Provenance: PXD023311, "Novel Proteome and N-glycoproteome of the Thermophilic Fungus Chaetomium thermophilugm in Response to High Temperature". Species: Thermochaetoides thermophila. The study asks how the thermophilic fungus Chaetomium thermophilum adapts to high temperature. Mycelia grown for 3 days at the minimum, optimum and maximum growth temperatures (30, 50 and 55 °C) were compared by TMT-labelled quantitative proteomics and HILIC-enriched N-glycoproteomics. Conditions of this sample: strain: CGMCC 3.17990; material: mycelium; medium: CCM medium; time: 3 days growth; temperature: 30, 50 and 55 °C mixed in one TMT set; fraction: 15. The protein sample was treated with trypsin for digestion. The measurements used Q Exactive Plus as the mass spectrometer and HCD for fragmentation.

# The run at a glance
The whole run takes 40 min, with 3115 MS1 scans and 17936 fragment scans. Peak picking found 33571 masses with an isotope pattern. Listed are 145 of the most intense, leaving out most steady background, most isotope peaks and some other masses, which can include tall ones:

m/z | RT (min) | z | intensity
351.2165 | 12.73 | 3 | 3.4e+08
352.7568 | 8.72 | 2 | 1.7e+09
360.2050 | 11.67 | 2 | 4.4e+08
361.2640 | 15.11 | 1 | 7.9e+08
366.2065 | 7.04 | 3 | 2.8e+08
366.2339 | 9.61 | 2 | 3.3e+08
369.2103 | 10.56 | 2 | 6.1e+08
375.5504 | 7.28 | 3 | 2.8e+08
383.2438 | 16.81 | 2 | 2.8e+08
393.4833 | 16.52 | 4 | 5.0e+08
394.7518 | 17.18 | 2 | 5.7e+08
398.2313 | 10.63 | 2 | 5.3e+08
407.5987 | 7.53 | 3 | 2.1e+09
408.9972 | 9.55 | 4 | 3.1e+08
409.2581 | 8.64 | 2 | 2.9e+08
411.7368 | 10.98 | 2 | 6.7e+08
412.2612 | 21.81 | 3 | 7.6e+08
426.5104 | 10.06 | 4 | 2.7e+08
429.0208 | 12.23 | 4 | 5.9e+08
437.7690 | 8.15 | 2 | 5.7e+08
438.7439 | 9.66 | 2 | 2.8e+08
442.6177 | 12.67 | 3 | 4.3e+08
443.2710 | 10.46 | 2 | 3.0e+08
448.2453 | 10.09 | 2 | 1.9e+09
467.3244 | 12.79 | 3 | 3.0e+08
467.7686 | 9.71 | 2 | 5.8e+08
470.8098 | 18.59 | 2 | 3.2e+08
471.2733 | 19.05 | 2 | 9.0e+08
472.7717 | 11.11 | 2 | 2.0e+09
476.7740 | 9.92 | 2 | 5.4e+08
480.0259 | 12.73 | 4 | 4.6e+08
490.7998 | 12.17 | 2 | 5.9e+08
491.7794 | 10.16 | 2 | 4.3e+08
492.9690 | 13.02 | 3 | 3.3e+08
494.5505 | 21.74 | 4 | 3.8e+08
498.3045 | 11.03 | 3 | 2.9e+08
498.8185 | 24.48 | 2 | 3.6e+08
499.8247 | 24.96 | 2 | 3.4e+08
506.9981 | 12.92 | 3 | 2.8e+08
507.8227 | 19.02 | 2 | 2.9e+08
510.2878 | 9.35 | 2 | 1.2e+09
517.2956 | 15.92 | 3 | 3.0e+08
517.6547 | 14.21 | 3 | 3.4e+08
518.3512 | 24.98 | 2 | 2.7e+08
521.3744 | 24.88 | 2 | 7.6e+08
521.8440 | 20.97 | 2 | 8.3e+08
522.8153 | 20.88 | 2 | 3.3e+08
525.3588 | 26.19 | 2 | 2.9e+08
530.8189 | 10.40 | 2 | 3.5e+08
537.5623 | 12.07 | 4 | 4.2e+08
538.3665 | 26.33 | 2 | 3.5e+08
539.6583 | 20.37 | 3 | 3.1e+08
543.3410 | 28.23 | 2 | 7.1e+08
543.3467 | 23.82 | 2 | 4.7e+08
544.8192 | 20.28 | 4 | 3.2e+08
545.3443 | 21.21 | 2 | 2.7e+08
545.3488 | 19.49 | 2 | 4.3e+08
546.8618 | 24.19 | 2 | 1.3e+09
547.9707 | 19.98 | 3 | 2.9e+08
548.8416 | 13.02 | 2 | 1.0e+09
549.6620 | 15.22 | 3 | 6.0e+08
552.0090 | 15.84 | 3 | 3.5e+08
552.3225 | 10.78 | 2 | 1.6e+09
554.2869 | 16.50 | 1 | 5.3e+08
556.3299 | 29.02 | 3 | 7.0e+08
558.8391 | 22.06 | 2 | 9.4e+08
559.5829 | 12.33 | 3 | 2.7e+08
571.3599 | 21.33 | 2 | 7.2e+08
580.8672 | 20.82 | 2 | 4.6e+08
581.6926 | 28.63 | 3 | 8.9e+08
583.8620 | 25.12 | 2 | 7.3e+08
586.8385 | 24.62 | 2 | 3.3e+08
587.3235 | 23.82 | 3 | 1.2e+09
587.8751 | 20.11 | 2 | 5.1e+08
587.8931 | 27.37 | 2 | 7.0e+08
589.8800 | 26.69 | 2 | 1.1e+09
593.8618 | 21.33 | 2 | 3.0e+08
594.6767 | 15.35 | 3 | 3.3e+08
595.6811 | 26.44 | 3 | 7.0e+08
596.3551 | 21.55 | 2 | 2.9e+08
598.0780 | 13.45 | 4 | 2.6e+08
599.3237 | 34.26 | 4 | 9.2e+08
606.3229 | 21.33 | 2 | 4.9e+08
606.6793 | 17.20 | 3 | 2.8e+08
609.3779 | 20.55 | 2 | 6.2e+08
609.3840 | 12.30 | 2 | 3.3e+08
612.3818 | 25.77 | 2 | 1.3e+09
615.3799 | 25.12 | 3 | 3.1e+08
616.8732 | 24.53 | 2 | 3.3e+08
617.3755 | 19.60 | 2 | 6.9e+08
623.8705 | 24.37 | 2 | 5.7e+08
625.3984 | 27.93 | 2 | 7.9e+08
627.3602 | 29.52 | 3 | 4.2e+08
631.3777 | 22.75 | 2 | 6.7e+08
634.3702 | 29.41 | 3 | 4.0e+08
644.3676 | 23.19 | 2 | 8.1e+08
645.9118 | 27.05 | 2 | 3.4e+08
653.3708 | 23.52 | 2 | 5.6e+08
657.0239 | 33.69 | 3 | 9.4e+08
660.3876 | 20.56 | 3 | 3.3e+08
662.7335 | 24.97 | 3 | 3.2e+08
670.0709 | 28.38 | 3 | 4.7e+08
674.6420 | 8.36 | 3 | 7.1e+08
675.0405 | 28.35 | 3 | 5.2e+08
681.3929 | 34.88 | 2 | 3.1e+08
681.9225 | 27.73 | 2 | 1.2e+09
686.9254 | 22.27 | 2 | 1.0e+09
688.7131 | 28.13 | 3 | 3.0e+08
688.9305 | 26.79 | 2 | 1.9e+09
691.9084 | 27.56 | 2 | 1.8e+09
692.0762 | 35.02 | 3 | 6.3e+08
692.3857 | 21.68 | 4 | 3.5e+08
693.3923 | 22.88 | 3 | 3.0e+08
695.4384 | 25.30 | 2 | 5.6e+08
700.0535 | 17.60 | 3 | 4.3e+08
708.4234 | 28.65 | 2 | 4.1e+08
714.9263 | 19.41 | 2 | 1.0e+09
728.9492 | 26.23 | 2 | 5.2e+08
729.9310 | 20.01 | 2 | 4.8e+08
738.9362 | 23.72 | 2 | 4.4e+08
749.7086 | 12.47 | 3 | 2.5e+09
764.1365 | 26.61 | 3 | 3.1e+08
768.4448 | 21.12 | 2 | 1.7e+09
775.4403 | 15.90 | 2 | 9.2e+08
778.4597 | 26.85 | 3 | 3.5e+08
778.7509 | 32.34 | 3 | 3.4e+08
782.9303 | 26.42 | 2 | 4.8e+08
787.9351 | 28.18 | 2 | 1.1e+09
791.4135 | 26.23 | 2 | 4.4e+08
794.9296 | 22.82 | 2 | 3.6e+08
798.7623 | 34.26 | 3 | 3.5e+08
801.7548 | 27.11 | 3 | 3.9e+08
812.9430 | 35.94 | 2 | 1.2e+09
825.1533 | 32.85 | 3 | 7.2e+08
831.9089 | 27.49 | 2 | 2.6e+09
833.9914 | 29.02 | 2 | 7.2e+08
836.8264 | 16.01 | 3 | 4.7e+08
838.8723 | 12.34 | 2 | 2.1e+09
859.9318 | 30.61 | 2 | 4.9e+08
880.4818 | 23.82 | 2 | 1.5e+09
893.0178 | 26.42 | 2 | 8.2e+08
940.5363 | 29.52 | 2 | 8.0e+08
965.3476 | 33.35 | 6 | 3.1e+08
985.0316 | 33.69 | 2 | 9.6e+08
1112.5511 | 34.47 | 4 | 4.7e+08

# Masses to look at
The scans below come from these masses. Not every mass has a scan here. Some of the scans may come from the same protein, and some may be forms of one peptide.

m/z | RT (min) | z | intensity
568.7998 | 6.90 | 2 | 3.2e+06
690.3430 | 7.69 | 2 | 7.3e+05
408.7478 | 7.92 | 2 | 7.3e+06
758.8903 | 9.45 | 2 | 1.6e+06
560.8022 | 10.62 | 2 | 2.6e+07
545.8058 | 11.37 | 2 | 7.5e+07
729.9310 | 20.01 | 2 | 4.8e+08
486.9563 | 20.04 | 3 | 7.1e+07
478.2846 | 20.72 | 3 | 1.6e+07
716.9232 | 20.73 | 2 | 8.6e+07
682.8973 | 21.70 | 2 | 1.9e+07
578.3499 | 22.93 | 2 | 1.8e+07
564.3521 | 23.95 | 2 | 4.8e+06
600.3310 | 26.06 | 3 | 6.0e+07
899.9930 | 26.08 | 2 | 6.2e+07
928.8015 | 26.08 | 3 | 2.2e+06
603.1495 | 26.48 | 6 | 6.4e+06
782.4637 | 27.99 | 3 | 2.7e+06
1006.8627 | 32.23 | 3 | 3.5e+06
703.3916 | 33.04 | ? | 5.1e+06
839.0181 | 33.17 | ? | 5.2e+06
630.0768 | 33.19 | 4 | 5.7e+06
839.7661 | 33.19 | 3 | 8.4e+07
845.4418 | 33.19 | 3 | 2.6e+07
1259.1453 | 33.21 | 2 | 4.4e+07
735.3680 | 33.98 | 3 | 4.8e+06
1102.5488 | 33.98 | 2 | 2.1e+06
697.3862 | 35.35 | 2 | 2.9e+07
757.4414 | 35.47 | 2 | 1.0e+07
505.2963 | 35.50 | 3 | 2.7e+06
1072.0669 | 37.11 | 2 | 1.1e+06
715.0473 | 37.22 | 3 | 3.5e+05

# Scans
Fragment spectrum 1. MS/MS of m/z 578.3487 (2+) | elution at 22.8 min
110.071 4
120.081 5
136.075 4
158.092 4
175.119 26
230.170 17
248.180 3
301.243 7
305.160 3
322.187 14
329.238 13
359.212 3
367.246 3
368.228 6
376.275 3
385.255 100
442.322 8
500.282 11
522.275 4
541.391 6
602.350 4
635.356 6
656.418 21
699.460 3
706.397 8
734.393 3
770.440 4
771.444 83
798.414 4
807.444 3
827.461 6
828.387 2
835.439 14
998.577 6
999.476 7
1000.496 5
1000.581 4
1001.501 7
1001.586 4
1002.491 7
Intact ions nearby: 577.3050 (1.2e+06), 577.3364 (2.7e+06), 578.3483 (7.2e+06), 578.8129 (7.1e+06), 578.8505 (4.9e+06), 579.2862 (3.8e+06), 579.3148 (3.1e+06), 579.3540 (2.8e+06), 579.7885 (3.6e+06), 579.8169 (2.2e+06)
First choice: [TMT6plex]-VLVDDPLR (prob. 99%)
From: DM2 domain-containing protein (CTHT_0007300, G0RYN3, Chaetomium thermophilum)
Identified fragments:
385.26	y(3)+
771.44	b(5)+
175.12	y(1)+
656.42	b(4)+
230.17	cleaved tag
329.24	b(1)+
500.28	y(4)+
442.32	b(2)+
301.24	a(1)+
827.46	y(7)+
541.39	b(3)+
368.23	y(3)-NH3+
158.09	y(1)-NH3+
367.25	y(3)-H2O+

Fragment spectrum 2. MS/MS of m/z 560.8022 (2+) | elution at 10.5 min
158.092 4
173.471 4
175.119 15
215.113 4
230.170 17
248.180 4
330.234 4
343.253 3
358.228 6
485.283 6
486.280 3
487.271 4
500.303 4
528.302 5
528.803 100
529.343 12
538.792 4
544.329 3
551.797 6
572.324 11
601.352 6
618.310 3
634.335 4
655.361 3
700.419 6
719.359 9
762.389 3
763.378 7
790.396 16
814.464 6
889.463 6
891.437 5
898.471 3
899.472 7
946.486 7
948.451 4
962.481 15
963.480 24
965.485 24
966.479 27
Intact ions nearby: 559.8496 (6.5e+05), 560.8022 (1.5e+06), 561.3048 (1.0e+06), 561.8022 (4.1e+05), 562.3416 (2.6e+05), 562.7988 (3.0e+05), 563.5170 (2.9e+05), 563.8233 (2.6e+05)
First choice: [TMT6plex]-QEMTAVGR (prob. 99%)
From: Protein-lysine N-methyltransferase EFM4 (EFM4, G0S6J0, Chaetomium thermophilum)
Identified fragments:
230.17	cleaved tag
790.40	b(5)+
175.12	y(1)+
719.36	b(4)+
763.38	y(7)+
946.49	b(7)+
551.80	p-H2O++
485.28	y(5)-H2O+
889.46	b(6)+
358.23	b(1)+
158.09	y(1)-NH3+
634.34	y(6)+
487.27	b(2)+
215.11	y(2)-NH3+
330.23	a(1)+
618.31	b(3)+

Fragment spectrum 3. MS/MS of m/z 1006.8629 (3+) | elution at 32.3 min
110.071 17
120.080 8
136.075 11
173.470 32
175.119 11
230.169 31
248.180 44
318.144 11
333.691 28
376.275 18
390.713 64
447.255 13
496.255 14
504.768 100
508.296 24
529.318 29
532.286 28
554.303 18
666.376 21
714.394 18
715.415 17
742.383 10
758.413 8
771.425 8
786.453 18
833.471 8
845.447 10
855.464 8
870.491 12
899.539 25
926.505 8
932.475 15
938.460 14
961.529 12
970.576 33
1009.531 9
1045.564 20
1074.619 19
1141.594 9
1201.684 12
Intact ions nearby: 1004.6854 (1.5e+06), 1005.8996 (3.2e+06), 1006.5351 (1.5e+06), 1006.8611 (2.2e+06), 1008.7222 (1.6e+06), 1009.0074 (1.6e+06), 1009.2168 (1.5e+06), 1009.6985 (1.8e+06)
First choice: [TMT6plex]-GITVN[Deamidated]AIAPGYIETDMNTALLNNPER with an M+1 precursor (prob. 80%); alternatively other (prob. 20%)
From: 2-deoxy-D-gluconate 3-dehydrogenase-like protein (CTHT_0011470, G0S0W4, Chaetomium thermophilum), if the peptide is right
Identified fragments:
970.58	b(8)+
230.17	cleaved tag
899.54	b(7)+
786.45	b(6)+
715.42	b(5)+
318.14	internal-PGY
136.08	immonium Y
175.12	y(1)+
742.38	y(6)+
1009.53	y(9)-H2O+
1141.59	y(10)+
855.46	y(7)+
926.51	y(8)+

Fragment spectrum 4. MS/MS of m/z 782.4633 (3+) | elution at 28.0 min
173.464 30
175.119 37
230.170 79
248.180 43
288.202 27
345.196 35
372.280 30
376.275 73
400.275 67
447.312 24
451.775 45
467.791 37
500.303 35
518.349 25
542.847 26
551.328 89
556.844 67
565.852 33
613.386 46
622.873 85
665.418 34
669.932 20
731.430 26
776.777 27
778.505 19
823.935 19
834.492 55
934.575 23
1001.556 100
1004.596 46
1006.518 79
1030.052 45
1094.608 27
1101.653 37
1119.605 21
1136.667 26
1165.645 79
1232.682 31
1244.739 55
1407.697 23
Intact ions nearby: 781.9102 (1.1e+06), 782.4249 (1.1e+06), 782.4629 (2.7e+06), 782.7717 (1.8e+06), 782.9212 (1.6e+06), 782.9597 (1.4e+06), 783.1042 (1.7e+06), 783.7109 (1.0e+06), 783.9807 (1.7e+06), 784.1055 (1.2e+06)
First choice: [TMT6plex]-AK[TMT6plex]EFPVNPPELFAAK[TMT6plex] (prob. 99%)
From: Uricase (CTHT_0071370, G0SFM4, Chaetomium thermophilum)
Identified fragments:
551.33	y(8)++
622.87	b(7)++
230.17	cleaved tag
376.28	y(1)+
556.84	b(6)-H2O++
1244.74	b(7)+
1004.60	y(7)+
467.79	b(4)++
1101.65	y(8)+
665.42	y(4)+
565.85	b(6)++
731.43	internal-K[TMT6plex]EFP
518.35	y(3)+
447.31	y(2)+
934.58	b(4)+
778.51	y(5)+

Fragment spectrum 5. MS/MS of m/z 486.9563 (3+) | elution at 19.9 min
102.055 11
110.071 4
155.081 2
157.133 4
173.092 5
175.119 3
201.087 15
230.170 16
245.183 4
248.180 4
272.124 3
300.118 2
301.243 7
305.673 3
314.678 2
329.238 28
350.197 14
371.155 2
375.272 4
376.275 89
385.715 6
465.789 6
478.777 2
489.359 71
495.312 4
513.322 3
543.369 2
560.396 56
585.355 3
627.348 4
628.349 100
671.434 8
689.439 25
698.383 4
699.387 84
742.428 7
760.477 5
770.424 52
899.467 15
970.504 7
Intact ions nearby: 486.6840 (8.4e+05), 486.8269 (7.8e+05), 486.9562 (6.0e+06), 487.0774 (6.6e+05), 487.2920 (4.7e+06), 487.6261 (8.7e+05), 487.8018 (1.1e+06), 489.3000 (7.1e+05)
First choice: [TMT6plex]-VPSDAAEALK[TMT6plex] (prob. 99%)
From: Rab GDP dissociation inhibitor (CTHT_0029670, G0S8F2, Chaetomium thermophilum)
Identified fragments:
628.35	b(4)+
376.28	y(1)+
699.39	b(5)+
489.36	y(2)+
560.40	y(3)+
770.42	b(6)+
329.24	b(1)+
689.44	y(4)+
230.17	cleaved tag
899.47	b(7)+
201.09	internal-AE
102.06	immonium E
671.43	y(4)-H2O+
970.50	b(8)+
301.24	a(1)+
742.43	a(6)+
173.09	internal-AE-CO
760.48	y(5)+
495.31	b(3)-H2O+
245.18	y(2)++
513.32	b(3)+
272.12	internal-AAE
543.37	y(3)-NH3+
371.16	internal-PSDA
300.12	internal-PSD

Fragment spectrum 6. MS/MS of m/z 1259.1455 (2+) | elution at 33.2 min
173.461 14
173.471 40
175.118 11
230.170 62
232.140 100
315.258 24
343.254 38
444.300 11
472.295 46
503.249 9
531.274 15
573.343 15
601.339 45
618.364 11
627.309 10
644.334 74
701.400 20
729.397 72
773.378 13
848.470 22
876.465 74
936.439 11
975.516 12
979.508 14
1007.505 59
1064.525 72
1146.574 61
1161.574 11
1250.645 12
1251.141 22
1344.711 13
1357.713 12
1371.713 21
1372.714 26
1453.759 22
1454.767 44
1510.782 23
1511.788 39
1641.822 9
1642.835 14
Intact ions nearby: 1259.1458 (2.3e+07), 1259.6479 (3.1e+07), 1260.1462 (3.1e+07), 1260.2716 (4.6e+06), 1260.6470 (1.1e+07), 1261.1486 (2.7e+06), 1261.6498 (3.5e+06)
First choice: [TMT6plex]-IEEQFMGPPIPLYEPISDGR (prob. 99%)
From: Rab GDP dissociation inhibitor (CTHT_0029670, G0S8F2, Chaetomium thermophilum)
Identified fragments:
232.14	y(2)+
876.47	b(5)+
644.33	y(6)+
1064.53	b(7)+
729.40	b(4)+
230.17	cleaved tag
1146.57	y(10)+
1007.51	b(6)+
472.30	b(2)+
601.34	b(3)+
1511.79	y(14)+ M+1
343.25	b(1)+
1372.71	b(10)+ M+1
315.26	a(1)+
1510.78	y(14)+
848.47	a(5)+
1453.76	y(13)+
1371.71	b(10)+
701.40	a(4)+
573.34	a(3)+
979.51	a(6)+
1642.84	y(15)+ M+1
773.38	y(7)+
175.12	y(1)+
1161.57	b(8)+
444.30	a(2)+
936.44	y(8)+
627.31	y(6)-NH3+
503.25	internal-PLYE
1641.82	y(15)+

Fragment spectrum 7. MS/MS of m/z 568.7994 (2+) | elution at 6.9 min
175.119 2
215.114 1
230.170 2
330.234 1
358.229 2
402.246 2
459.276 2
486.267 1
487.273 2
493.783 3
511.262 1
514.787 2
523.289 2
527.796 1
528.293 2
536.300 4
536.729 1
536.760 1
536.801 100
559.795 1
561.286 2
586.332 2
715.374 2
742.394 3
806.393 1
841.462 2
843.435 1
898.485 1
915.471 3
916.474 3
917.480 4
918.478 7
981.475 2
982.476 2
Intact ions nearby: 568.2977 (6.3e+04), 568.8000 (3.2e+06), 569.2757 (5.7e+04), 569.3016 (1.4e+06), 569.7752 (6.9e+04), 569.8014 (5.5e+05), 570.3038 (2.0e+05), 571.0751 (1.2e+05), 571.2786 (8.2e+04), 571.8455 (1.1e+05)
Against scan 2, this peptide measures about 15.99 Da heavier. Recurring here: scan 2's b(1)+, b(2)+ and y(1)+. Moved by the same mass: that scan's b(5)+ to 806.39.
First choice: [TMT6plex]-QEM[Oxidation]TAVGR (prob. 90%)
From: Protein-lysine N-methyltransferase EFM4 (EFM4, G0S6J0, Chaetomium thermophilum)
Identified fragments:
536.80	p-CH4SO++
742.39	b(5)-CH4SO+
487.27	b(2)+
459.28	a(2)+
175.12	y(1)+
841.46	b(6)-CH4SO+
230.17	cleaved tag
402.25	y(4)+
715.37	y(7)-CH4SO+
586.33	y(6)-CH4SO+
358.23	b(1)+
215.11	y(2)-NH3+
486.27	y(5)-NH3+
806.39	b(5)+
898.49	b(7)-CH4SO+
559.80	p-H2O++
330.23	a(1)+

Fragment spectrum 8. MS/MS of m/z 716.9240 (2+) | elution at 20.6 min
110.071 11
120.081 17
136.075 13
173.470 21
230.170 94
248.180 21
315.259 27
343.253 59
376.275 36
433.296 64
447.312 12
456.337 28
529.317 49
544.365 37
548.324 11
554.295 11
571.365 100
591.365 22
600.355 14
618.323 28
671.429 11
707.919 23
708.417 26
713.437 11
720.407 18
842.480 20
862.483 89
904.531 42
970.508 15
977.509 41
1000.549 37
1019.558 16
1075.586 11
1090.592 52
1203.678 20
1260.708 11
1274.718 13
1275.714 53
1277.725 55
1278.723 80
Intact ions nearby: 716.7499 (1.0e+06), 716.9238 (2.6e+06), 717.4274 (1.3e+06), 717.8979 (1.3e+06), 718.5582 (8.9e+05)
First choice: [TMT6plex]-IADALESQK[TMT6plex] (prob. 99%)
From: cAMP-dependent protein kinase regulatory subunit (CTHT_0052350, G0SDM9, Chaetomium thermophilum)
Identified fragments:
230.17	cleaved tag
343.25	b(1)+
1090.59	y(8)+
529.32	b(3)+
904.53	y(6)+
376.28	y(1)+
315.26	a(1)+
708.42	p-H2O++ M+1
707.92	p-H2O++
591.37	y(3)+
842.48	b(6)+
720.41	y(4)+
1019.56	y(7)+
600.36	b(4)+
713.44	b(5)+

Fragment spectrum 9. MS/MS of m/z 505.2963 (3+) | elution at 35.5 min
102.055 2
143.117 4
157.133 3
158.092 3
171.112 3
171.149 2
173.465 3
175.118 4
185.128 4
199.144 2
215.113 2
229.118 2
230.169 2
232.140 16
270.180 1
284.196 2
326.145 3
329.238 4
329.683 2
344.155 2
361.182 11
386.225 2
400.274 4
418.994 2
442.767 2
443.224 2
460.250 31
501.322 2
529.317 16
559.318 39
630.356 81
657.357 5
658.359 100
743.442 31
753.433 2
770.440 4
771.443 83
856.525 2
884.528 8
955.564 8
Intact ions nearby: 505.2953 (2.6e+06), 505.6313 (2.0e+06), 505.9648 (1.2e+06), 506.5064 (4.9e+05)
First choice: [TMT6plex]-VAEEIIAVVEGR (prob. 99%)
From: Small ribosomal subunit protein uS7m (CTHT_0042390, G0SAI3, Chaetomium thermophilum)
Identified fragments:
658.36	b(4)+
771.44	b(5)+
630.36	y(6)+
559.32	y(5)+
460.25	y(4)+
743.44	y(7)+
529.32	b(3)+
232.14	y(2)+
361.18	y(3)+
884.53	b(6)+
955.56	b(7)+
175.12	y(1)+
400.27	b(2)+
143.12	internal-AV-CO
185.13	internal-IA
329.24	b(1)+
171.11	internal-AV
157.13	internal-IA-CO
158.09	y(1)-NH3+
102.06	immonium E
344.16	y(3)-NH3+
753.43	b(5)-H2O+
856.53	y(8)+
230.17	cleaved tag
215.11	y(2)-NH3+
443.22	y(4)-NH3+
229.12	internal-VE
171.15	internal-VV-CO
284.20	internal-IAV
199.14	internal-VV
501.32	a(3)+
270.18	internal-AVV

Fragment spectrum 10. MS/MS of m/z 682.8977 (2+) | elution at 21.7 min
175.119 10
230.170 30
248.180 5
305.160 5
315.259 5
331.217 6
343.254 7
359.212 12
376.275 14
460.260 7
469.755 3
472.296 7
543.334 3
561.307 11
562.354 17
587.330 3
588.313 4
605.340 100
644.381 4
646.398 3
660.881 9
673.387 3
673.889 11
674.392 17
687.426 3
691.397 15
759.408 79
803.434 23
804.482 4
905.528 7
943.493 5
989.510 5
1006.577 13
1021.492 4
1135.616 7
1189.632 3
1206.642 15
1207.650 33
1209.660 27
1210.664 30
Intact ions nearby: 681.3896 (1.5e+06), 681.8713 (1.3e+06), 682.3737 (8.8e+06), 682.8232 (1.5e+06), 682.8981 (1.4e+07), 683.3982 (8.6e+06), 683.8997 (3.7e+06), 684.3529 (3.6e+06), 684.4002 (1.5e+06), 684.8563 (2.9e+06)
First choice: [TMT6plex]-ETTIEWK[TMT6plex] (prob. 90%)
From: DM2 domain-containing protein (CTHT_0007300, G0RYN3, Chaetomium thermophilum)
Identified fragments:
230.17	cleaved tag
803.43	b(5)+
562.35	y(2)+
674.39	b(4)+
691.40	y(3)+
376.28	y(1)+
1006.58	y(6)+
359.21	b(1)+
561.31	b(3)+
673.89	p-H2O++
905.53	y(5)+
460.26	b(2)+
331.22	a(1)+
989.51	b(6)+
804.48	y(4)+
673.39	y(3)-H2O+
646.40	a(4)+

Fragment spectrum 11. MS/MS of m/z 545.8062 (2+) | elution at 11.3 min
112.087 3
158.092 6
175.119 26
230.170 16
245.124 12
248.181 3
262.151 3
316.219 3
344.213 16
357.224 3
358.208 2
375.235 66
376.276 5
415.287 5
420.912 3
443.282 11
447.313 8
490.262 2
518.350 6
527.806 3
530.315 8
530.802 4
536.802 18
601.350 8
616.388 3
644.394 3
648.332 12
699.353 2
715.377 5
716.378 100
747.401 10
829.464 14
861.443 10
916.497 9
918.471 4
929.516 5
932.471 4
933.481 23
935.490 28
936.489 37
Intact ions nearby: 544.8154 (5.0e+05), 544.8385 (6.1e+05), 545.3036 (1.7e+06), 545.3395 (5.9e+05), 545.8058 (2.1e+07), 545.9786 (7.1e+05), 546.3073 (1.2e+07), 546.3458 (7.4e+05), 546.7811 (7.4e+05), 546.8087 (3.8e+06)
First choice: [TMT6plex]-NVSADISR (prob. 99%)
From: Uricase (CTHT_0071370, G0SFM4, Chaetomium thermophilum)
Identified fragments:
716.38	b(5)+
375.24	y(3)+
175.12	y(1)+
536.80	p-H2O++
230.17	cleaved tag
344.21	b(1)+
829.46	b(6)+
245.12	y(2)-NH3+
648.33	y(6)+
443.28	b(2)+
747.40	y(7)+
916.50	b(7)+
530.32	b(3)+
601.35	b(4)+
158.09	y(1)-NH3+
415.29	a(2)+
357.22	y(3)-H2O+
262.15	y(2)+
316.22	a(1)+
112.09	immonium R-NH3
699.35	b(5)-NH3+
358.21	y(3)-NH3+
490.26	y(4)+

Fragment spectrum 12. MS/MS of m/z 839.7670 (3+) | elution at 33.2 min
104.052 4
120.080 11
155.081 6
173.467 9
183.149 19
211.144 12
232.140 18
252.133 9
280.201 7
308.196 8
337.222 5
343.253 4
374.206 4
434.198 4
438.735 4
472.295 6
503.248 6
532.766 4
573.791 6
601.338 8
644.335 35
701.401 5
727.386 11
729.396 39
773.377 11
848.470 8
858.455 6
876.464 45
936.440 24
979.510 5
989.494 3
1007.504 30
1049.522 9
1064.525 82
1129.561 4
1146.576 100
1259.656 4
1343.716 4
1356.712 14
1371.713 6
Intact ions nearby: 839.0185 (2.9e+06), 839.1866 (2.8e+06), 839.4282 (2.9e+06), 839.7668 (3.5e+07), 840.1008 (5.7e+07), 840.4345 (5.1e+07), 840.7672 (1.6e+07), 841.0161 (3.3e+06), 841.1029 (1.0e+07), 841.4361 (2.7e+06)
Same neutral mass as scan 6, at another charge and at about the same time. The peaks in common include scan 6's b(6)+, b(7)+, b(10)+, y(2)+, y(6)+, y(7)+, y(8)+ and y(10)+.
First choice: [TMT6plex]-IEEQFMGPPIPLYEPISDGR (prob. 99%)
From: Rab GDP dissociation inhibitor (CTHT_0029670, G0S8F2, Chaetomium thermophilum)
Identified fragments:
1146.58	y(10)+
1064.53	b(7)+
876.46	b(5)+
729.40	b(4)+
644.34	y(6)+
1007.50	b(6)+
936.44	y(8)+
183.15	internal-PI-CO
232.14	y(2)+
1356.71	y(12)+
211.14	internal-PI
120.08	immonium F
727.39	y(13)++
773.38	y(7)+
252.13	internal-GPP
1049.52	y(9)+
601.34	b(3)+
308.20	internal-PPI
848.47	a(5)+
573.79	y(10)++
1371.71	b(10)+
155.08	internal-GP
472.30	b(2)+
503.25	internal-PLYE
858.46	b(5)-H2O+
701.40	a(4)+
979.51	a(6)+
1343.72	a(10)+
1259.66	y(11)+
374.21	internal-PLY
434.20	y(4)+
343.25	b(1)+
104.05	immonium M
989.49	b(6)-H2O+

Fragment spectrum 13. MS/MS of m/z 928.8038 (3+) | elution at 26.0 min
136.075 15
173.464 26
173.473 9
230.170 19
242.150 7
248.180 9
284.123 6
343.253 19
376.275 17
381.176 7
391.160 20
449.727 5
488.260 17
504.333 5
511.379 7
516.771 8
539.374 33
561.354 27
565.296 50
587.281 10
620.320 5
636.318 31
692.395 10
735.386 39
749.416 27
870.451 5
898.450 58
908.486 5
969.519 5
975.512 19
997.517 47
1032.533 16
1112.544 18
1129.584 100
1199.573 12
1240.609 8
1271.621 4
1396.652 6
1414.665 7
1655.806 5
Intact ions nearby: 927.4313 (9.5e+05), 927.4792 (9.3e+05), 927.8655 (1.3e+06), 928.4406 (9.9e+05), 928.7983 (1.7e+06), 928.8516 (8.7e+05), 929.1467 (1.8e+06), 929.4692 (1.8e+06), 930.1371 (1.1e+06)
First choice: [TMT6plex]-GSFDVYVN[Deamidated]SAGSLQPGPEGMGQK[TMT6plex] (prob. 99%)
From: cAMP-dependent protein kinase regulatory subunit (CTHT_0052350, G0SDM9, Chaetomium thermophilum)
Identified fragments:
1129.58	y(9)+
898.45	b(6)+
565.30	y(9)++
997.52	b(7)+
735.39	b(5)+
636.32	b(4)+
561.35	y(3)+
749.42	y(5)+
230.17	cleaved tag
975.51	y(7)+
1112.54	b(8)+
488.26	y(7)++
376.28	y(1)+
1032.53	y(8)+
136.08	immonium Y
1199.57	b(9)+
692.40	y(4)+
516.77	y(8)++
1240.61	y(10)-NH3+
1414.67	b(12)+
242.15	internal-LQ
381.18	internal-PGPE
284.12	internal-GPE
1396.65	b(12)-H2O+
969.52	a(7)+
504.33	y(2)+
620.32	y(10)-H2O++
1655.81	b(14)+
870.45	a(6)+

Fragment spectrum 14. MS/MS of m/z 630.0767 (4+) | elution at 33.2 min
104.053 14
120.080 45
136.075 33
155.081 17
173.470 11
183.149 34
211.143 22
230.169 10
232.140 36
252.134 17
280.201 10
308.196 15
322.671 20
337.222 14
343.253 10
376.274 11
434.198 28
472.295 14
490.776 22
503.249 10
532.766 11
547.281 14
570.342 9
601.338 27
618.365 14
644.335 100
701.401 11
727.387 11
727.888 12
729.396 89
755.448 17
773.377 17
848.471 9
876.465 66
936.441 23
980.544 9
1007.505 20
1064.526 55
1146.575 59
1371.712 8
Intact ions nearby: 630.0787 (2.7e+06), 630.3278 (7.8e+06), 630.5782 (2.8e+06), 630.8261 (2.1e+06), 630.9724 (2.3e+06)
The same neutral mass as scan 6, at another charge and at about the same time. Recurring here: scan 6's b(6)+, b(7)+, b(10)+, y(2)+, y(6)+, y(7)+, y(8)+ and y(10)+.
First choice: [TMT6plex]-IEEQFMGPPIPLYEPISDGR (prob. 99%)
From: Rab GDP dissociation inhibitor (CTHT_0029670, G0S8F2, Chaetomium thermophilum)
Identified fragments:
644.34	y(6)+
729.40	b(4)+
876.47	b(5)+
1146.58	y(10)+
1064.53	b(7)+
120.08	immonium F
232.14	y(2)+
183.15	internal-PI-CO
136.08	immonium Y
434.20	y(4)+
601.34	b(3)+
936.44	y(8)+
211.14	internal-PI
1007.51	b(6)+
322.67	y(6)++
155.08	internal-GP
252.13	internal-GPP
773.38	y(7)+
308.20	internal-PPI
547.28	y(5)+
472.30	b(2)+
104.05	immonium M
727.89	y(13)++ M+1
727.39	y(13)++
701.40	a(4)+
503.25	internal-PLYE
343.25	b(1)+
230.17	cleaved tag
848.47	a(5)+
1371.71	b(10)+

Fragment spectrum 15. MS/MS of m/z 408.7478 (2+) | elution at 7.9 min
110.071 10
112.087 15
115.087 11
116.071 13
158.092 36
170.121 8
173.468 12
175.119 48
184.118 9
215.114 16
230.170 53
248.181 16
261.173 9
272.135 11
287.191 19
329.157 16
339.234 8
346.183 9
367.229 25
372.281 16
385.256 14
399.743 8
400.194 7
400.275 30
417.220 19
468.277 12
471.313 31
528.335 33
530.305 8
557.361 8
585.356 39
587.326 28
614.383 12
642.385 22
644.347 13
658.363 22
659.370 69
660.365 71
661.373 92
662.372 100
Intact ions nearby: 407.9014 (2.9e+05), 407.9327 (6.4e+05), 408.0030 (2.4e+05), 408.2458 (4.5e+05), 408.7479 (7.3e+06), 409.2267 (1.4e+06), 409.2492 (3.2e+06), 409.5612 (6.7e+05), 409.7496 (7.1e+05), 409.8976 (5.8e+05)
First choice: [TMT6plex]-GLAGGGR (prob. 99%)
From: Small ribosomal subunit protein uS7m (CTHT_0042390, G0SAI3, Chaetomium thermophilum)
Identified fragments:
230.17	cleaved tag
175.12	y(1)+
585.36	b(5)+
158.09	y(1)-NH3+
528.34	b(4)+
471.31	b(3)+
400.28	b(2)+
417.22	y(5)+
287.19	b(1)+
215.11	y(2)-NH3+
329.16	y(4)-NH3+
372.28	a(2)+
112.09	immonium R-NH3
272.14	y(3)-NH3+
346.18	y(4)+
530.31	y(6)+
557.36	a(5)+
399.74	p-H2O++
400.19	y(5)-NH3+

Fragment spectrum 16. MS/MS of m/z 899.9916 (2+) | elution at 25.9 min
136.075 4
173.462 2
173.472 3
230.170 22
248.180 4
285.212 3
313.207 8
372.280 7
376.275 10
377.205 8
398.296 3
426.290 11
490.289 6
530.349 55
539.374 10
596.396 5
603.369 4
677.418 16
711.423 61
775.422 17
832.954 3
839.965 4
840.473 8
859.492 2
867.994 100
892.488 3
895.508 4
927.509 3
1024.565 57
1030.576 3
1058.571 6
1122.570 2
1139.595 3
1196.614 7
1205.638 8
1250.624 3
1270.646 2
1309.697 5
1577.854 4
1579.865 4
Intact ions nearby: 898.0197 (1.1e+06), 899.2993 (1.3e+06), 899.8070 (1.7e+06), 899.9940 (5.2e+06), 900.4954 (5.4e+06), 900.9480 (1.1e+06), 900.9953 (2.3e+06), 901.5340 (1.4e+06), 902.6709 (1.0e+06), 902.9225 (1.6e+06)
First choice: [TMT6plex]-M[Oxidation]ILGDPSYFPGK[TMT6plex] (prob. 99%)
From: Rab GDP dissociation inhibitor (CTHT_0029670, G0S8F2, Chaetomium thermophilum)
Identified fragments:
867.99	p-CH4SO++
711.42	b(5)-CH4SO+
1024.57	y(7)+
530.35	y(3)+
230.17	cleaved tag
775.42	b(5)+
677.42	y(4)+
426.29	b(2)-CH4SO+
376.28	y(1)+
539.37	b(3)-CH4SO+
377.21	b(1)+
840.47	y(5)+
1205.64	b(9)-CH4SO+
1196.61	y(9)+
490.29	b(2)+
1058.57	b(8)-CH4SO+
1309.70	y(10)+
596.40	b(4)-CH4SO+
136.08	immonium Y
895.51	b(7)-CH4SO+
603.37	b(3)+
1139.60	y(8)+
927.51	y(6)+
1122.57	b(8)+

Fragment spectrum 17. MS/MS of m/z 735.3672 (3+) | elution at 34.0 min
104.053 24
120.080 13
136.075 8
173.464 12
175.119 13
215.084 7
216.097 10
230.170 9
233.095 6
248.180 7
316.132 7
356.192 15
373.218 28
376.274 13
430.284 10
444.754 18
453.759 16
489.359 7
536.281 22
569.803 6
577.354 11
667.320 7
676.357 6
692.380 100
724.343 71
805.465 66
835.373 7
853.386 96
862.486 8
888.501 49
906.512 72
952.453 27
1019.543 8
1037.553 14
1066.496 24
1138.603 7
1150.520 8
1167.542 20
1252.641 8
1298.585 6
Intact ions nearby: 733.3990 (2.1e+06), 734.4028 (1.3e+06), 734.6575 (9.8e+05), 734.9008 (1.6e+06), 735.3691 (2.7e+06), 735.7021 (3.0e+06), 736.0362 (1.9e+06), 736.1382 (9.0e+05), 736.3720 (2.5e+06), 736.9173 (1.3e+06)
First choice: [TMT6plex]-SLFDLTMTNVEGMYPTR (prob. 99%)
From: O-methyltransferase-like protein (CTHT_0039970, G0S8Q5, Chaetomium thermophilum)
Identified fragments:
692.38	b(4)+
853.39	y(7)+
906.51	b(6)+
724.34	y(6)+
805.47	b(5)+
888.50	b(6)-H2O+
373.22	y(3)+
952.45	y(8)+
104.05	immonium M
1066.50	y(9)+
536.28	y(4)+
1167.54	y(10)+
356.19	y(3)-NH3+
1037.55	b(7)+
175.12	y(1)+
120.08	immonium F
577.35	b(3)+
430.28	b(2)+
216.10	internal-TN
230.17	cleaved tag
1019.54	b(7)-H2O+
136.08	immonium Y
1150.52	y(10)-NH3+
1252.64	b(9)+
667.32	y(5)+
1138.60	b(8)+
835.37	y(7)-H2O+
215.08	internal-TM-H2O
233.10	internal-TM
1298.59	y(11)+

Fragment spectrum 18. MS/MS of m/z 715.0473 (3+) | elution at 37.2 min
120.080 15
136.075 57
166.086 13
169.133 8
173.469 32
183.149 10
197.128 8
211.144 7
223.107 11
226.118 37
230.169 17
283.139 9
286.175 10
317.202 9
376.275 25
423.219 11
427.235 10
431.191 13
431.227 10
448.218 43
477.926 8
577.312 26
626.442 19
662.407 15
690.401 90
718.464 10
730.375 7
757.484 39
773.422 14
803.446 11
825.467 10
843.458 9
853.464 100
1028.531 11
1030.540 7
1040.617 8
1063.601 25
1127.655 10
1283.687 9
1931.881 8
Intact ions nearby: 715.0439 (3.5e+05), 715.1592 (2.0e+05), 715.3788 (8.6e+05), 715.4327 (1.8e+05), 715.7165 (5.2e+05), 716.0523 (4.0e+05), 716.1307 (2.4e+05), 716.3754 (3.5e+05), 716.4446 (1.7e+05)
First choice: [TMT6plex]-SPYIYPLYGLGELPQGF (prob. 99%)
From: Rab GDP dissociation inhibitor (CTHT_0029670, G0S8F2, Chaetomium thermophilum)
Identified fragments:
853.46	b(5)+
690.40	b(4)+
136.08	immonium Y
448.22	y(4)+
226.12	internal-PQ
577.31	b(3)+
1063.60	b(7)+
230.17	cleaved tag
662.41	a(4)+
120.08	immonium F
166.09	y(1)+
431.19	y(4)-NH3+
223.11	y(2)+
183.15	internal-PL-CO
431.23	internal-PLYG
825.47	a(5)+
283.14	internal-PQG
317.20	b(1)+
1283.69	b(9)+
211.14	internal-PL

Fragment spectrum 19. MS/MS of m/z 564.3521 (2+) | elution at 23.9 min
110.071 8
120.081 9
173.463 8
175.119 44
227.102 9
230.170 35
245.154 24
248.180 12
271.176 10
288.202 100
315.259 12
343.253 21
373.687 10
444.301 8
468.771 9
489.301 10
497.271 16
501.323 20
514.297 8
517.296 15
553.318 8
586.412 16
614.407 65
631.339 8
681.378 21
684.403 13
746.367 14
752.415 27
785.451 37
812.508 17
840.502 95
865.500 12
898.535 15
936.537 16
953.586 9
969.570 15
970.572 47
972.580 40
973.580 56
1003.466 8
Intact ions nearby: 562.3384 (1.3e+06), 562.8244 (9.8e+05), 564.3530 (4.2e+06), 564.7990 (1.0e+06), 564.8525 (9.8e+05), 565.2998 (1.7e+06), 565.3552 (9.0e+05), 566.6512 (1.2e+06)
First choice: [TMT6plex]-LTGLPEIR (prob. 99%)
From: Leucine rich repeat domain-containing protein (CTHT_0069340, G0SHA7, Chaetomium thermophilum)
Identified fragments:
288.20	y(2)+
840.50	b(6)+
614.41	b(4)+
175.12	y(1)+
785.45	y(7)+
230.17	cleaved tag
343.25	b(1)+
501.32	b(3)+
812.51	a(6)+
586.41	a(4)+
497.27	y(4)-NH3+
684.40	y(6)+
315.26	a(1)+
271.18	y(2)-NH3+
227.10	internal-PE
953.59	b(7)+
444.30	b(2)+
514.30	y(4)+

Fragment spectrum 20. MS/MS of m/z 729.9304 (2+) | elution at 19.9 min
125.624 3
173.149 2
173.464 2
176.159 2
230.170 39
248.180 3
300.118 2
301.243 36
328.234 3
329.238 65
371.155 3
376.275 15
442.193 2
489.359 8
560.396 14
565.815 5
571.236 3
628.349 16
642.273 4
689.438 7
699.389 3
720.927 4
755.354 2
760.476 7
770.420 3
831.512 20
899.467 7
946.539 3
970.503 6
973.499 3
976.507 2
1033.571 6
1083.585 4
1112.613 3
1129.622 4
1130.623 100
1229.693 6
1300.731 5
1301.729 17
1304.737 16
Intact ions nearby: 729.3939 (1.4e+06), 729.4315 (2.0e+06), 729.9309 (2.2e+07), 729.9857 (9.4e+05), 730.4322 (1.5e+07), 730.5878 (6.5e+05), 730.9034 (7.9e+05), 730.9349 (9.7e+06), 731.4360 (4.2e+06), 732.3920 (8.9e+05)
The same neutral mass as scan 5, at another charge and at about the same time. The peaks in common include that scan's b(6)+, b(7)+, b(8)+, y(1)+, y(2)+, y(3)+, y(4)+ and y(5)+.
First choice: [TMT6plex]-VPSDAAEALK[TMT6plex] (prob. 99%)
From: Rab GDP dissociation inhibitor (CTHT_0029670, G0S8F2, Chaetomium thermophilum)
Identified fragments:
1130.62	y(9)+
329.24	b(1)+
230.17	cleaved tag
301.24	a(1)+
831.51	y(6)+
628.35	b(4)+
376.28	y(1)+
560.40	y(3)+
489.36	y(2)+
689.44	y(4)+
760.48	y(5)+
899.47	b(7)+
970.50	b(8)+
1033.57	y(8)+
565.82	y(9)++
720.93	p-H2O++
1083.59	b(9)+
946.54	y(7)+
1112.61	y(9)-H2O+
699.39	b(5)+
571.24	internal-PSDAAE
371.16	internal-PSDA
770.42	b(6)+
300.12	internal-PSD
442.19	internal-PSDAA

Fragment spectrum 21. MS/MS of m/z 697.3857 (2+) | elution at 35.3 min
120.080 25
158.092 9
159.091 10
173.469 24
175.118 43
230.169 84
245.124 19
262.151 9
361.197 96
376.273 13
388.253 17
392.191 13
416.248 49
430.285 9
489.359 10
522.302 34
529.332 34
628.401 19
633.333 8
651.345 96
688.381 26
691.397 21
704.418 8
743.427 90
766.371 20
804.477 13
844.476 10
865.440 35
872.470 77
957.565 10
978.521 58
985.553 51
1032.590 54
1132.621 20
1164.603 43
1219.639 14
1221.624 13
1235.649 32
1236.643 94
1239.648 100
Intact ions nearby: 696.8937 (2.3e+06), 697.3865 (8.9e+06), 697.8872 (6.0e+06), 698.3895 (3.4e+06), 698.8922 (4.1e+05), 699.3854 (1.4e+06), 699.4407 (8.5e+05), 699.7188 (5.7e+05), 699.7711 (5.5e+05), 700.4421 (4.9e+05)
First choice: [TMT6plex]-WLVDELFSR (prob. 99%)
From: Protein-lysine N-methyltransferase EFM4 (EFM4, G0S6J0, Chaetomium thermophilum)
Identified fragments:
651.35	y(5)+
743.43	b(4)+
230.17	cleaved tag
872.47	b(5)+
978.52	y(8)+
985.55	b(6)+
416.25	b(1)+
175.12	y(1)+
865.44	y(7)+
522.30	y(4)+
529.33	b(2)+
688.38	p-H2O++
120.08	immonium F
766.37	y(6)+
1132.62	b(7)+
628.40	b(3)+
245.12	y(2)-NH3+
388.25	a(1)+
392.19	y(3)-NH3+
957.57	a(6)+
844.48	a(5)+
159.09	immonium W
262.15	y(2)+
158.09	y(1)-NH3+
633.33	y(5)-H2O+

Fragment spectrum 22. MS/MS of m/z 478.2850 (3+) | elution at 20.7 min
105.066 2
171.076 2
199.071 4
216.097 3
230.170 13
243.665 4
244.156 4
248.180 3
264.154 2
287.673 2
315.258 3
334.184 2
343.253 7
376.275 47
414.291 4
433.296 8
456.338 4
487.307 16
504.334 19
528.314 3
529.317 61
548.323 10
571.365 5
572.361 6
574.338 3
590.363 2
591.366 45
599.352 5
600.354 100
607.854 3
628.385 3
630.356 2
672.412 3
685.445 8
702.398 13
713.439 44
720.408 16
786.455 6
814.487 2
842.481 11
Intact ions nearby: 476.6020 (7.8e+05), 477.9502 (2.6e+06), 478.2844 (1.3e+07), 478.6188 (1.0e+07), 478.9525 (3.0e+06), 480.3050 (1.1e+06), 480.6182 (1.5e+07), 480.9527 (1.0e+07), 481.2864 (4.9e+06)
Same neutral mass as scan 8, at another charge and at about the same time. The peaks in common include scan 8's b(1)+, b(3)+, b(4)+, b(5)+, b(6)+, y(1)+, y(3)+ and y(4)+.
First choice: [TMT6plex]-IADALESQK[TMT6plex] (prob. 99%)
From: cAMP-dependent protein kinase regulatory subunit (CTHT_0052350, G0SDM9, Chaetomium thermophilum)
Identified fragments:
600.35	b(4)+
529.32	b(3)+
376.28	y(1)+
591.37	y(3)+
713.44	b(5)+
504.33	y(2)+
720.41	y(4)+
487.31	y(2)-NH3+
230.17	cleaved tag
702.40	y(4)-H2O+
842.48	b(6)+
685.45	a(5)+
343.25	b(1)+
572.36	a(4)+
244.16	y(2)-NH3++
414.29	b(2)+
216.10	internal-SQ
574.34	y(3)-NH3+
315.26	a(1)+
814.49	a(6)+
287.67	y(3)-NH3++

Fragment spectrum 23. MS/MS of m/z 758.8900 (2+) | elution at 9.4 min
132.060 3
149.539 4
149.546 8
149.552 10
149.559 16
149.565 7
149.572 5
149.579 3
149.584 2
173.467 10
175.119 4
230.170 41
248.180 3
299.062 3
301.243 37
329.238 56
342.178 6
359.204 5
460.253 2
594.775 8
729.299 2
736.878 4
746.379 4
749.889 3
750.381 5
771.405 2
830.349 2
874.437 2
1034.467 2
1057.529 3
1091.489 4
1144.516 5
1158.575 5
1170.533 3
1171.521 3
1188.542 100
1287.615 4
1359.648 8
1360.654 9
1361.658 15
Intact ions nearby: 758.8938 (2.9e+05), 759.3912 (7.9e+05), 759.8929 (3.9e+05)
First choice: [TMT6plex]-VPGC[Carbamidomethyl]QSQATPSR (prob. 99%)
From: Uncharacterized protein (CTHT_0021350, G0S8D4, Chaetomium thermophilum)
Identified fragments:
1188.54	y(11)+
329.24	b(1)+
230.17	cleaved tag
301.24	a(1)+
594.78	y(11)++
342.18	y(3)-NH3+
750.38	p-NH3++
359.20	y(3)+
1158.58	b(9)+
1091.49	y(10)+
175.12	y(1)+
746.38	y(7)+
1057.53	b(8)+
1170.53	y(11)-H2O+
1171.52	y(11)-NH3+
749.89	p-H2O++
874.44	y(8)+
771.41	b(5)+
1034.47	y(9)+
460.25	y(4)+

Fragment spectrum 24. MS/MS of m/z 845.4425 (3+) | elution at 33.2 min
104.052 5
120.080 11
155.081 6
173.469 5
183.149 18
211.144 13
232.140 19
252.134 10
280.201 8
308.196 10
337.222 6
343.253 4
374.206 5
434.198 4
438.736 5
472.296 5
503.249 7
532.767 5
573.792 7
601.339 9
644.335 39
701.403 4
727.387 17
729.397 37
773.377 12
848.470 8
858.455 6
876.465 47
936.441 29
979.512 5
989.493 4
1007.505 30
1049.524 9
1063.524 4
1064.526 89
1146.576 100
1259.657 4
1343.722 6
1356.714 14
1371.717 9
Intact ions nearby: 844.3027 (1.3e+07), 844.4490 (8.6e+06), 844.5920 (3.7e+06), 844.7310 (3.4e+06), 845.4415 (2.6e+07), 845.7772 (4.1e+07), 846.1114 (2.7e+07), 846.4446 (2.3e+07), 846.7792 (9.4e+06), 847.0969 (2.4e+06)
First choice: [TMT6plex]-IEEQFMGP[Oxidation]PIPLYEPISDGR with an M+1 precursor (prob. 70%); alternatively [TMT6plex]-IEEQFM[Oxidation]GPPIPLYEPISDGR with an M+1 precursor (prob. 15%); alternatively other (prob. 15%)
The peaks do not settle the modification site.
From: Rab GDP dissociation inhibitor (CTHT_0029670, G0S8F2, Chaetomium thermophilum)
Identified fragments (top candidate):
1146.58	y(10)+
1064.53	b(7)+
876.47	b(5)+
644.34	y(6)+
729.40	b(4)+
1007.51	b(6)+
936.44	y(8)+
232.14	y(2)+
183.15	internal-PI-CO
1356.71	y(12)+
211.14	internal-PI
773.38	y(7)+
120.08	immonium F
308.20	internal-PIP
1049.52	y(9)+
601.34	b(3)+
848.47	a(5)+
503.25	internal-PLYE
573.79	y(10)++
858.46	b(5)-H2O+
472.30	b(2)+
979.51	a(6)+
104.05	immonium M
374.21	internal-PLY
701.40	a(4)+
434.20	y(4)+
343.25	b(1)+
1259.66	y(11)+
989.49	b(6)-H2O+

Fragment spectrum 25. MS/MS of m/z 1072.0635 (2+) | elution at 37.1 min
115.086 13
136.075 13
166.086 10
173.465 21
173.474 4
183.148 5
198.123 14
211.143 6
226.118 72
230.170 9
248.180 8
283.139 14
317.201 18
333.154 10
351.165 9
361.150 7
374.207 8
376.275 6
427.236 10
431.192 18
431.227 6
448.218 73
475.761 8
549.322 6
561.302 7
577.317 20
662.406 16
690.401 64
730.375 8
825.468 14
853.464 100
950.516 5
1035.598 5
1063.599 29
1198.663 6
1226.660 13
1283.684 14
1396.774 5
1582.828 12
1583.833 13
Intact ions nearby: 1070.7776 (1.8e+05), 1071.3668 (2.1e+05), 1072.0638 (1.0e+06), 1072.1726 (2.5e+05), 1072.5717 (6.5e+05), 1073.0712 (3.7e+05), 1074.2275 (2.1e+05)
The same neutral mass as scan 18, at another charge and at about the same time. Recurring here: scan 18's b(1)+, b(3)+, b(4)+, b(5)+, b(7)+, b(9)+, y(1)+ and y(4)+.
First choice: [TMT6plex]-SPYIYPLYGLGELPQGF (prob. 99%)
From: Rab GDP dissociation inhibitor (CTHT_0029670, G0S8F2, Chaetomium thermophilum)
Identified fragments:
853.46	b(5)+
448.22	y(4)+
226.12	internal-PQ
690.40	b(4)+
1063.60	b(7)+
577.32	b(3)+
317.20	b(1)+
431.19	y(4)-NH3+
662.41	a(4)+
283.14	internal-PQG
825.47	a(5)+
198.12	internal-PQ-CO
1283.68	b(9)+
1583.83	b(12)+ M+1
1226.66	b(8)+
136.08	immonium Y
1582.83	b(12)+
166.09	y(1)+
333.15	y(3)-H2O+
351.17	y(3)+
230.17	cleaved tag
374.21	internal-PYI
561.30	y(5)+
1198.66	a(8)+
431.23	internal-PLYG
549.32	a(3)+
211.14	internal-PL
950.52	b(6)+
1396.77	b(10)+
183.15	internal-PL-CO
1035.60	a(7)+

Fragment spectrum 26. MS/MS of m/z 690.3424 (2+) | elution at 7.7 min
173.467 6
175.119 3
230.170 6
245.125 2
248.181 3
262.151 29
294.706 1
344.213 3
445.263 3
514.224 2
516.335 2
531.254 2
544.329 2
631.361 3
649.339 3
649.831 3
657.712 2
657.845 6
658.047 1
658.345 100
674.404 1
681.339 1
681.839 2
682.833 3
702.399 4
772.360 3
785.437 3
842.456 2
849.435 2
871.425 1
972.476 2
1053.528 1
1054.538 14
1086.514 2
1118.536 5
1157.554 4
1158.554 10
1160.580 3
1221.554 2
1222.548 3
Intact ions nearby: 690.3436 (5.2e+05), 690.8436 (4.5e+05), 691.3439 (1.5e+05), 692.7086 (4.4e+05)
First choice: [TMT6plex]-NTVSAM[Oxidation]GPDSR (prob. 99%)
From: O-methyltransferase-like protein (CTHT_0039970, G0S8Q5, Chaetomium thermophilum)
Identified fragments:
658.35	p-CH4SO++
262.15	y(2)+
1054.54	b(9)-CH4SO+
230.17	cleaved tag
1118.54	b(9)+
702.40	b(5)+
785.44	b(6)-CH4SO+
445.26	b(2)+
344.21	b(1)+
772.36	y(8)-CH4SO+
631.36	b(4)+
175.12	y(1)+
544.33	b(3)+
842.46	b(7)-CH4SO+
245.13	y(2)-NH3+
516.34	a(3)+
972.48	y(10)-CH4SO+
681.84	p-H2O++ M+1
531.25	y(5)+
849.44	b(6)+
514.22	y(5)-NH3+
681.34	p-H2O++
871.43	y(9)-CH4SO+
674.40	a(5)+

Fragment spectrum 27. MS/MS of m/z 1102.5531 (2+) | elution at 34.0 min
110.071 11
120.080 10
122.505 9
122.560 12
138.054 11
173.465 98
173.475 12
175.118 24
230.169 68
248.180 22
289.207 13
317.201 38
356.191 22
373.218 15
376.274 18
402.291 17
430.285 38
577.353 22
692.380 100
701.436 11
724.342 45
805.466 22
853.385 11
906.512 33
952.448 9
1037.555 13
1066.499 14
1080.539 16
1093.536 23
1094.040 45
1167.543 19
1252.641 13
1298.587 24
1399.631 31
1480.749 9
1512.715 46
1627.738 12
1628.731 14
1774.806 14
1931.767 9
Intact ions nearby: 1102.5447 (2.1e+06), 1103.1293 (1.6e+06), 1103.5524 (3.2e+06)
The same neutral mass as scan 17, at another charge and at about the same time. Recurring here: scan 17's y(1)+, y(3)+, y(6)+, y(7)+, y(8)+, y(9)+, y(10)+ and y(11)+.
First choice: [TMT6plex]-SLFDLTMTNVEGMYPTR (prob. 99%)
From: O-methyltransferase-like protein (CTHT_0039970, G0S8Q5, Chaetomium thermophilum)
Identified fragments:
692.38	b(4)+
230.17	cleaved tag
1512.72	y(13)+
724.34	y(6)+
1094.04	p-NH3++
430.29	b(2)+
317.20	b(1)+
906.51	b(6)+
1399.63	y(12)+
1298.59	y(11)+
175.12	y(1)+
1093.54	p-H2O++
577.35	b(3)+
356.19	y(3)-NH3+
805.47	b(5)+
1167.54	y(10)+
402.29	a(2)+
373.22	y(3)+
1628.73	y(14)+ M+1
1066.50	y(9)+
1774.81	y(15)+
289.21	a(1)+
1252.64	b(9)+
1037.56	b(7)+
1627.74	y(14)+
853.39	y(7)+
120.08	immonium F
952.45	y(8)+
1480.75	b(11)+

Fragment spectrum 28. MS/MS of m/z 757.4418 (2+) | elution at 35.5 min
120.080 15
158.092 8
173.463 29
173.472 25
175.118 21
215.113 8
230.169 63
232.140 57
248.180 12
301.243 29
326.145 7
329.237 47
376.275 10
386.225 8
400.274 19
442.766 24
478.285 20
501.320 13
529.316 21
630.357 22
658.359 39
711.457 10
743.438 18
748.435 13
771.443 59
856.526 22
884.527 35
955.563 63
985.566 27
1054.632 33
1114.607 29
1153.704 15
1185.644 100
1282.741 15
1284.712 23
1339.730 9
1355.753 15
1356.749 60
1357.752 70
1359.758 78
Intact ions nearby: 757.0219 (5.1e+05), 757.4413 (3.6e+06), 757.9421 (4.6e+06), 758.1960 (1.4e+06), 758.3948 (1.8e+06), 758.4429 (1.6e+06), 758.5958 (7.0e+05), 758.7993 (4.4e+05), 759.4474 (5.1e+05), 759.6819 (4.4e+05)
Same neutral mass as scan 9, at another charge and at about the same time. Recurring here: scan 9's b(5)+, b(6)+, b(7)+, y(1)+, y(2)+, y(6)+, y(7)+ and y(8)+.
First choice: [TMT6plex]-VAEEIIAVVEGR (prob. 99%)
From: Small ribosomal subunit protein uS7m (CTHT_0042390, G0SAI3, Chaetomium thermophilum)
Identified fragments:
1185.64	y(11)+
230.17	cleaved tag
955.56	b(7)+
771.44	b(5)+
232.14	y(2)+
329.24	b(1)+
658.36	b(4)+
884.53	b(6)+
1054.63	b(8)+
301.24	a(1)+
1114.61	y(10)+
985.57	y(9)+
856.53	y(8)+
630.36	y(6)+
529.32	b(3)+
175.12	y(1)+
400.27	b(2)+
743.44	y(7)+
1153.70	b(9)+
1282.74	b(10)+
501.32	a(3)+
748.44	p-H2O++
158.09	y(1)-NH3+
215.11	y(2)-NH3+

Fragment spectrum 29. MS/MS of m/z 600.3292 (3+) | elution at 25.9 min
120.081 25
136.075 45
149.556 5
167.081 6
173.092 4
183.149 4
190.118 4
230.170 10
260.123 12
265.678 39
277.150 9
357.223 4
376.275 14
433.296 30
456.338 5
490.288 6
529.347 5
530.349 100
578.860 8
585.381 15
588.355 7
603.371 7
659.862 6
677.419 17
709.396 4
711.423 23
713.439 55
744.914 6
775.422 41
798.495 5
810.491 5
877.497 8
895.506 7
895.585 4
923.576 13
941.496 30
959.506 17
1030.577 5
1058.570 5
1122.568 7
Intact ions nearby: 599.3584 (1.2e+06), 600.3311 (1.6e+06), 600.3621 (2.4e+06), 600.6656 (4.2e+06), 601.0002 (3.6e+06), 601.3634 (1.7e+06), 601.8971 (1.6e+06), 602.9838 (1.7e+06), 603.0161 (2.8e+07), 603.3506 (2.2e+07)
Same neutral mass as scan 16, in a different charge state and at about the same time. The peaks in common include that scan's b(2)+, b(3)+, b(5)+, b(8)+, y(1)+, y(3)+ and y(4)+.
First choice: [TMT6plex]-M[Oxidation]ILGDPSYFPGK[TMT6plex] (prob. 99%)
From: Rab GDP dissociation inhibitor (CTHT_0029670, G0S8F2, Chaetomium thermophilum)
Identified fragments:
530.35	y(3)+
136.08	immonium Y
775.42	b(5)+
265.68	y(3)++
433.30	y(2)+
941.50	b(7)-H2O+
120.08	immonium F
711.42	b(5)-CH4SO+
677.42	y(4)+
959.51	b(7)+
376.28	y(1)+
230.17	cleaved tag
895.51	b(7)-CH4SO+
1122.57	b(8)+
603.37	b(3)+
490.29	b(2)+
1058.57	b(8)-CH4SO+

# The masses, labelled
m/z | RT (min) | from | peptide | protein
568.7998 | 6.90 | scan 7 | [TMT6plex]-QEM[Oxidation]TAVGR | EFM4
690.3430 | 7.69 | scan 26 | [TMT6plex]-NTVSAM[Oxidation]GPDSR | O-methyltransferase-like protein (G0S8Q5)
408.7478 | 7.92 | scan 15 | [TMT6plex]-GLAGGGR | Small ribosomal subunit protein uS7m (G0SAI3)
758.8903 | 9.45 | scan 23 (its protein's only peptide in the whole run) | [TMT6plex]-VPGC[Carbamidomethyl]QSQATPSR | Uncharacterized protein (G0S8D4) (rests on one peptide)
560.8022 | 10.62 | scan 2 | [TMT6plex]-QEMTAVGR | EFM4
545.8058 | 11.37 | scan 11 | [TMT6plex]-NVSADISR | Uricase (G0SFM4)
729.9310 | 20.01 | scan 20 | [TMT6plex]-VPSDAAEALK[TMT6plex] | Rab GDP dissociation inhibitor (G0S8F2)
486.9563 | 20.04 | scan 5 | [TMT6plex]-VPSDAAEALK[TMT6plex] | Rab GDP dissociation inhibitor (G0S8F2)
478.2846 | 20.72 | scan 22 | [TMT6plex]-IADALESQK[TMT6plex] | cAMP-dependent protein kinase regulatory subunit (G0SDM9)
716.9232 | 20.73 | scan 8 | [TMT6plex]-IADALESQK[TMT6plex] | cAMP-dependent protein kinase regulatory subunit (G0SDM9)
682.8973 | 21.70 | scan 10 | [TMT6plex]-ETTIEWK[TMT6plex] | DM2 domain-containing protein (G0RYN3)
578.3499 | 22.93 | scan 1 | [TMT6plex]-VLVDDPLR | DM2 domain-containing protein (G0RYN3)
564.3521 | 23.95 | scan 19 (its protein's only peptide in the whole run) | [TMT6plex]-LTGLPEIR | Leucine rich repeat domain-containing protein (G0SHA7) (rests on one peptide)
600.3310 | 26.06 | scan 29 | [TMT6plex]-M[Oxidation]ILGDPSYFPGK[TMT6plex] | Rab GDP dissociation inhibitor (G0S8F2)
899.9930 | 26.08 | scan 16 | [TMT6plex]-M[Oxidation]ILGDPSYFPGK[TMT6plex] | Rab GDP dissociation inhibitor (G0S8F2)
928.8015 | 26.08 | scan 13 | [TMT6plex]-GSFDVYVN[Deamidated]SAGSLQPGPEGMGQK[TMT6plex] | cAMP-dependent protein kinase regulatory subunit (G0SDM9)
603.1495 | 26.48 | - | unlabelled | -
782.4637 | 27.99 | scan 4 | [TMT6plex]-AK[TMT6plex]EFPVNPPELFAAK[TMT6plex] | Uricase (G0SFM4)
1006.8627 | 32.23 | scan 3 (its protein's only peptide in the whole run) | [TMT6plex]-GITVN[Deamidated]AIAPGYIETDMNTALLNNPER with an M+1 precursor (uncertain) | 2-deoxy-D-gluconate 3-dehydrogenase-like protein (G0S0W4), if the peptide is right (rests on one peptide)
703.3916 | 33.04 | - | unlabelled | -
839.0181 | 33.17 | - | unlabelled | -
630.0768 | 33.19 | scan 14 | [TMT6plex]-IEEQFMGPPIPLYEPISDGR | Rab GDP dissociation inhibitor (G0S8F2)
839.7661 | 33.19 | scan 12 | [TMT6plex]-IEEQFMGPPIPLYEPISDGR | Rab GDP dissociation inhibitor (G0S8F2)
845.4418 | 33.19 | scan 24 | [TMT6plex]-IEEQFMGP[Oxidation]PIPLYEPISDGR with an M+1 precursor (site uncertain) | Rab GDP dissociation inhibitor (G0S8F2)
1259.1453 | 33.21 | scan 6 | [TMT6plex]-IEEQFMGPPIPLYEPISDGR | Rab GDP dissociation inhibitor (G0S8F2)
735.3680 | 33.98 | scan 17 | [TMT6plex]-SLFDLTMTNVEGMYPTR | O-methyltransferase-like protein (G0S8Q5)
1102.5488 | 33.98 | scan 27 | [TMT6plex]-SLFDLTMTNVEGMYPTR | O-methyltransferase-like protein (G0S8Q5)
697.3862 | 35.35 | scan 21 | [TMT6plex]-WLVDELFSR | EFM4
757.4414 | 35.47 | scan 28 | [TMT6plex]-VAEEIIAVVEGR | Small ribosomal subunit protein uS7m (G0SAI3)
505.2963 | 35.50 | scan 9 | [TMT6plex]-VAEEIIAVVEGR | Small ribosomal subunit protein uS7m (G0SAI3)
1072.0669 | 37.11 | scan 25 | [TMT6plex]-SPYIYPLYGLGELPQGF | Rab GDP dissociation inhibitor (G0S8F2)
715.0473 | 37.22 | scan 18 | [TMT6plex]-SPYIYPLYGLGELPQGF | Rab GDP dissociation inhibitor (G0S8F2)

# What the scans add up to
- Scans 1 and 10: 2 peptides of DM2 domain-containing protein (CTHT_0007300, G0RYN3, Chaetomium thermophilum). These scans cover residues 245-251 and 398-405 of its 539 residues.
- Scans 2, 7 and 21: 2 peptides of Protein-lysine N-methyltransferase EFM4 (EFM4, G0S6J0, Chaetomium thermophilum). These scans cover residues 719-726 and 732-740 of its 1237 residues.
- Scans 4 and 11: 2 peptides of Uricase (CTHT_0071370, G0SFM4, Chaetomium thermophilum). These scans cover residues 69-83 and 130-137 of its 295 residues.
- Scans 5, 6, 12, 14, 16, 18, 20, 24, 25 and 29: 4 peptides of Rab GDP dissociation inhibitor (CTHT_0029670, G0S8F2, Chaetomium thermophilum). These scans cover residues 129-138, 234-250, 299-310 and 397-416 of its 465 residues.
- Scans 8, 13 and 22: 2 peptides of cAMP-dependent protein kinase regulatory subunit (CTHT_0052350, G0SDM9, Chaetomium thermophilum). These scans cover residues 176-198 and 276-284 of its 392 residues.
- Scans 9, 15 and 28: 2 peptides of Small ribosomal subunit protein uS7m (CTHT_0042390, G0SAI3, Chaetomium thermophilum). These scans cover residues 219-225 and 267-278 of its 308 residues.
- Scans 17, 26 and 27: 2 peptides of O-methyltransferase-like protein (CTHT_0039970, G0S8Q5, Chaetomium thermophilum). These scans cover residues 194-210 and 317-327 of its 400 residues.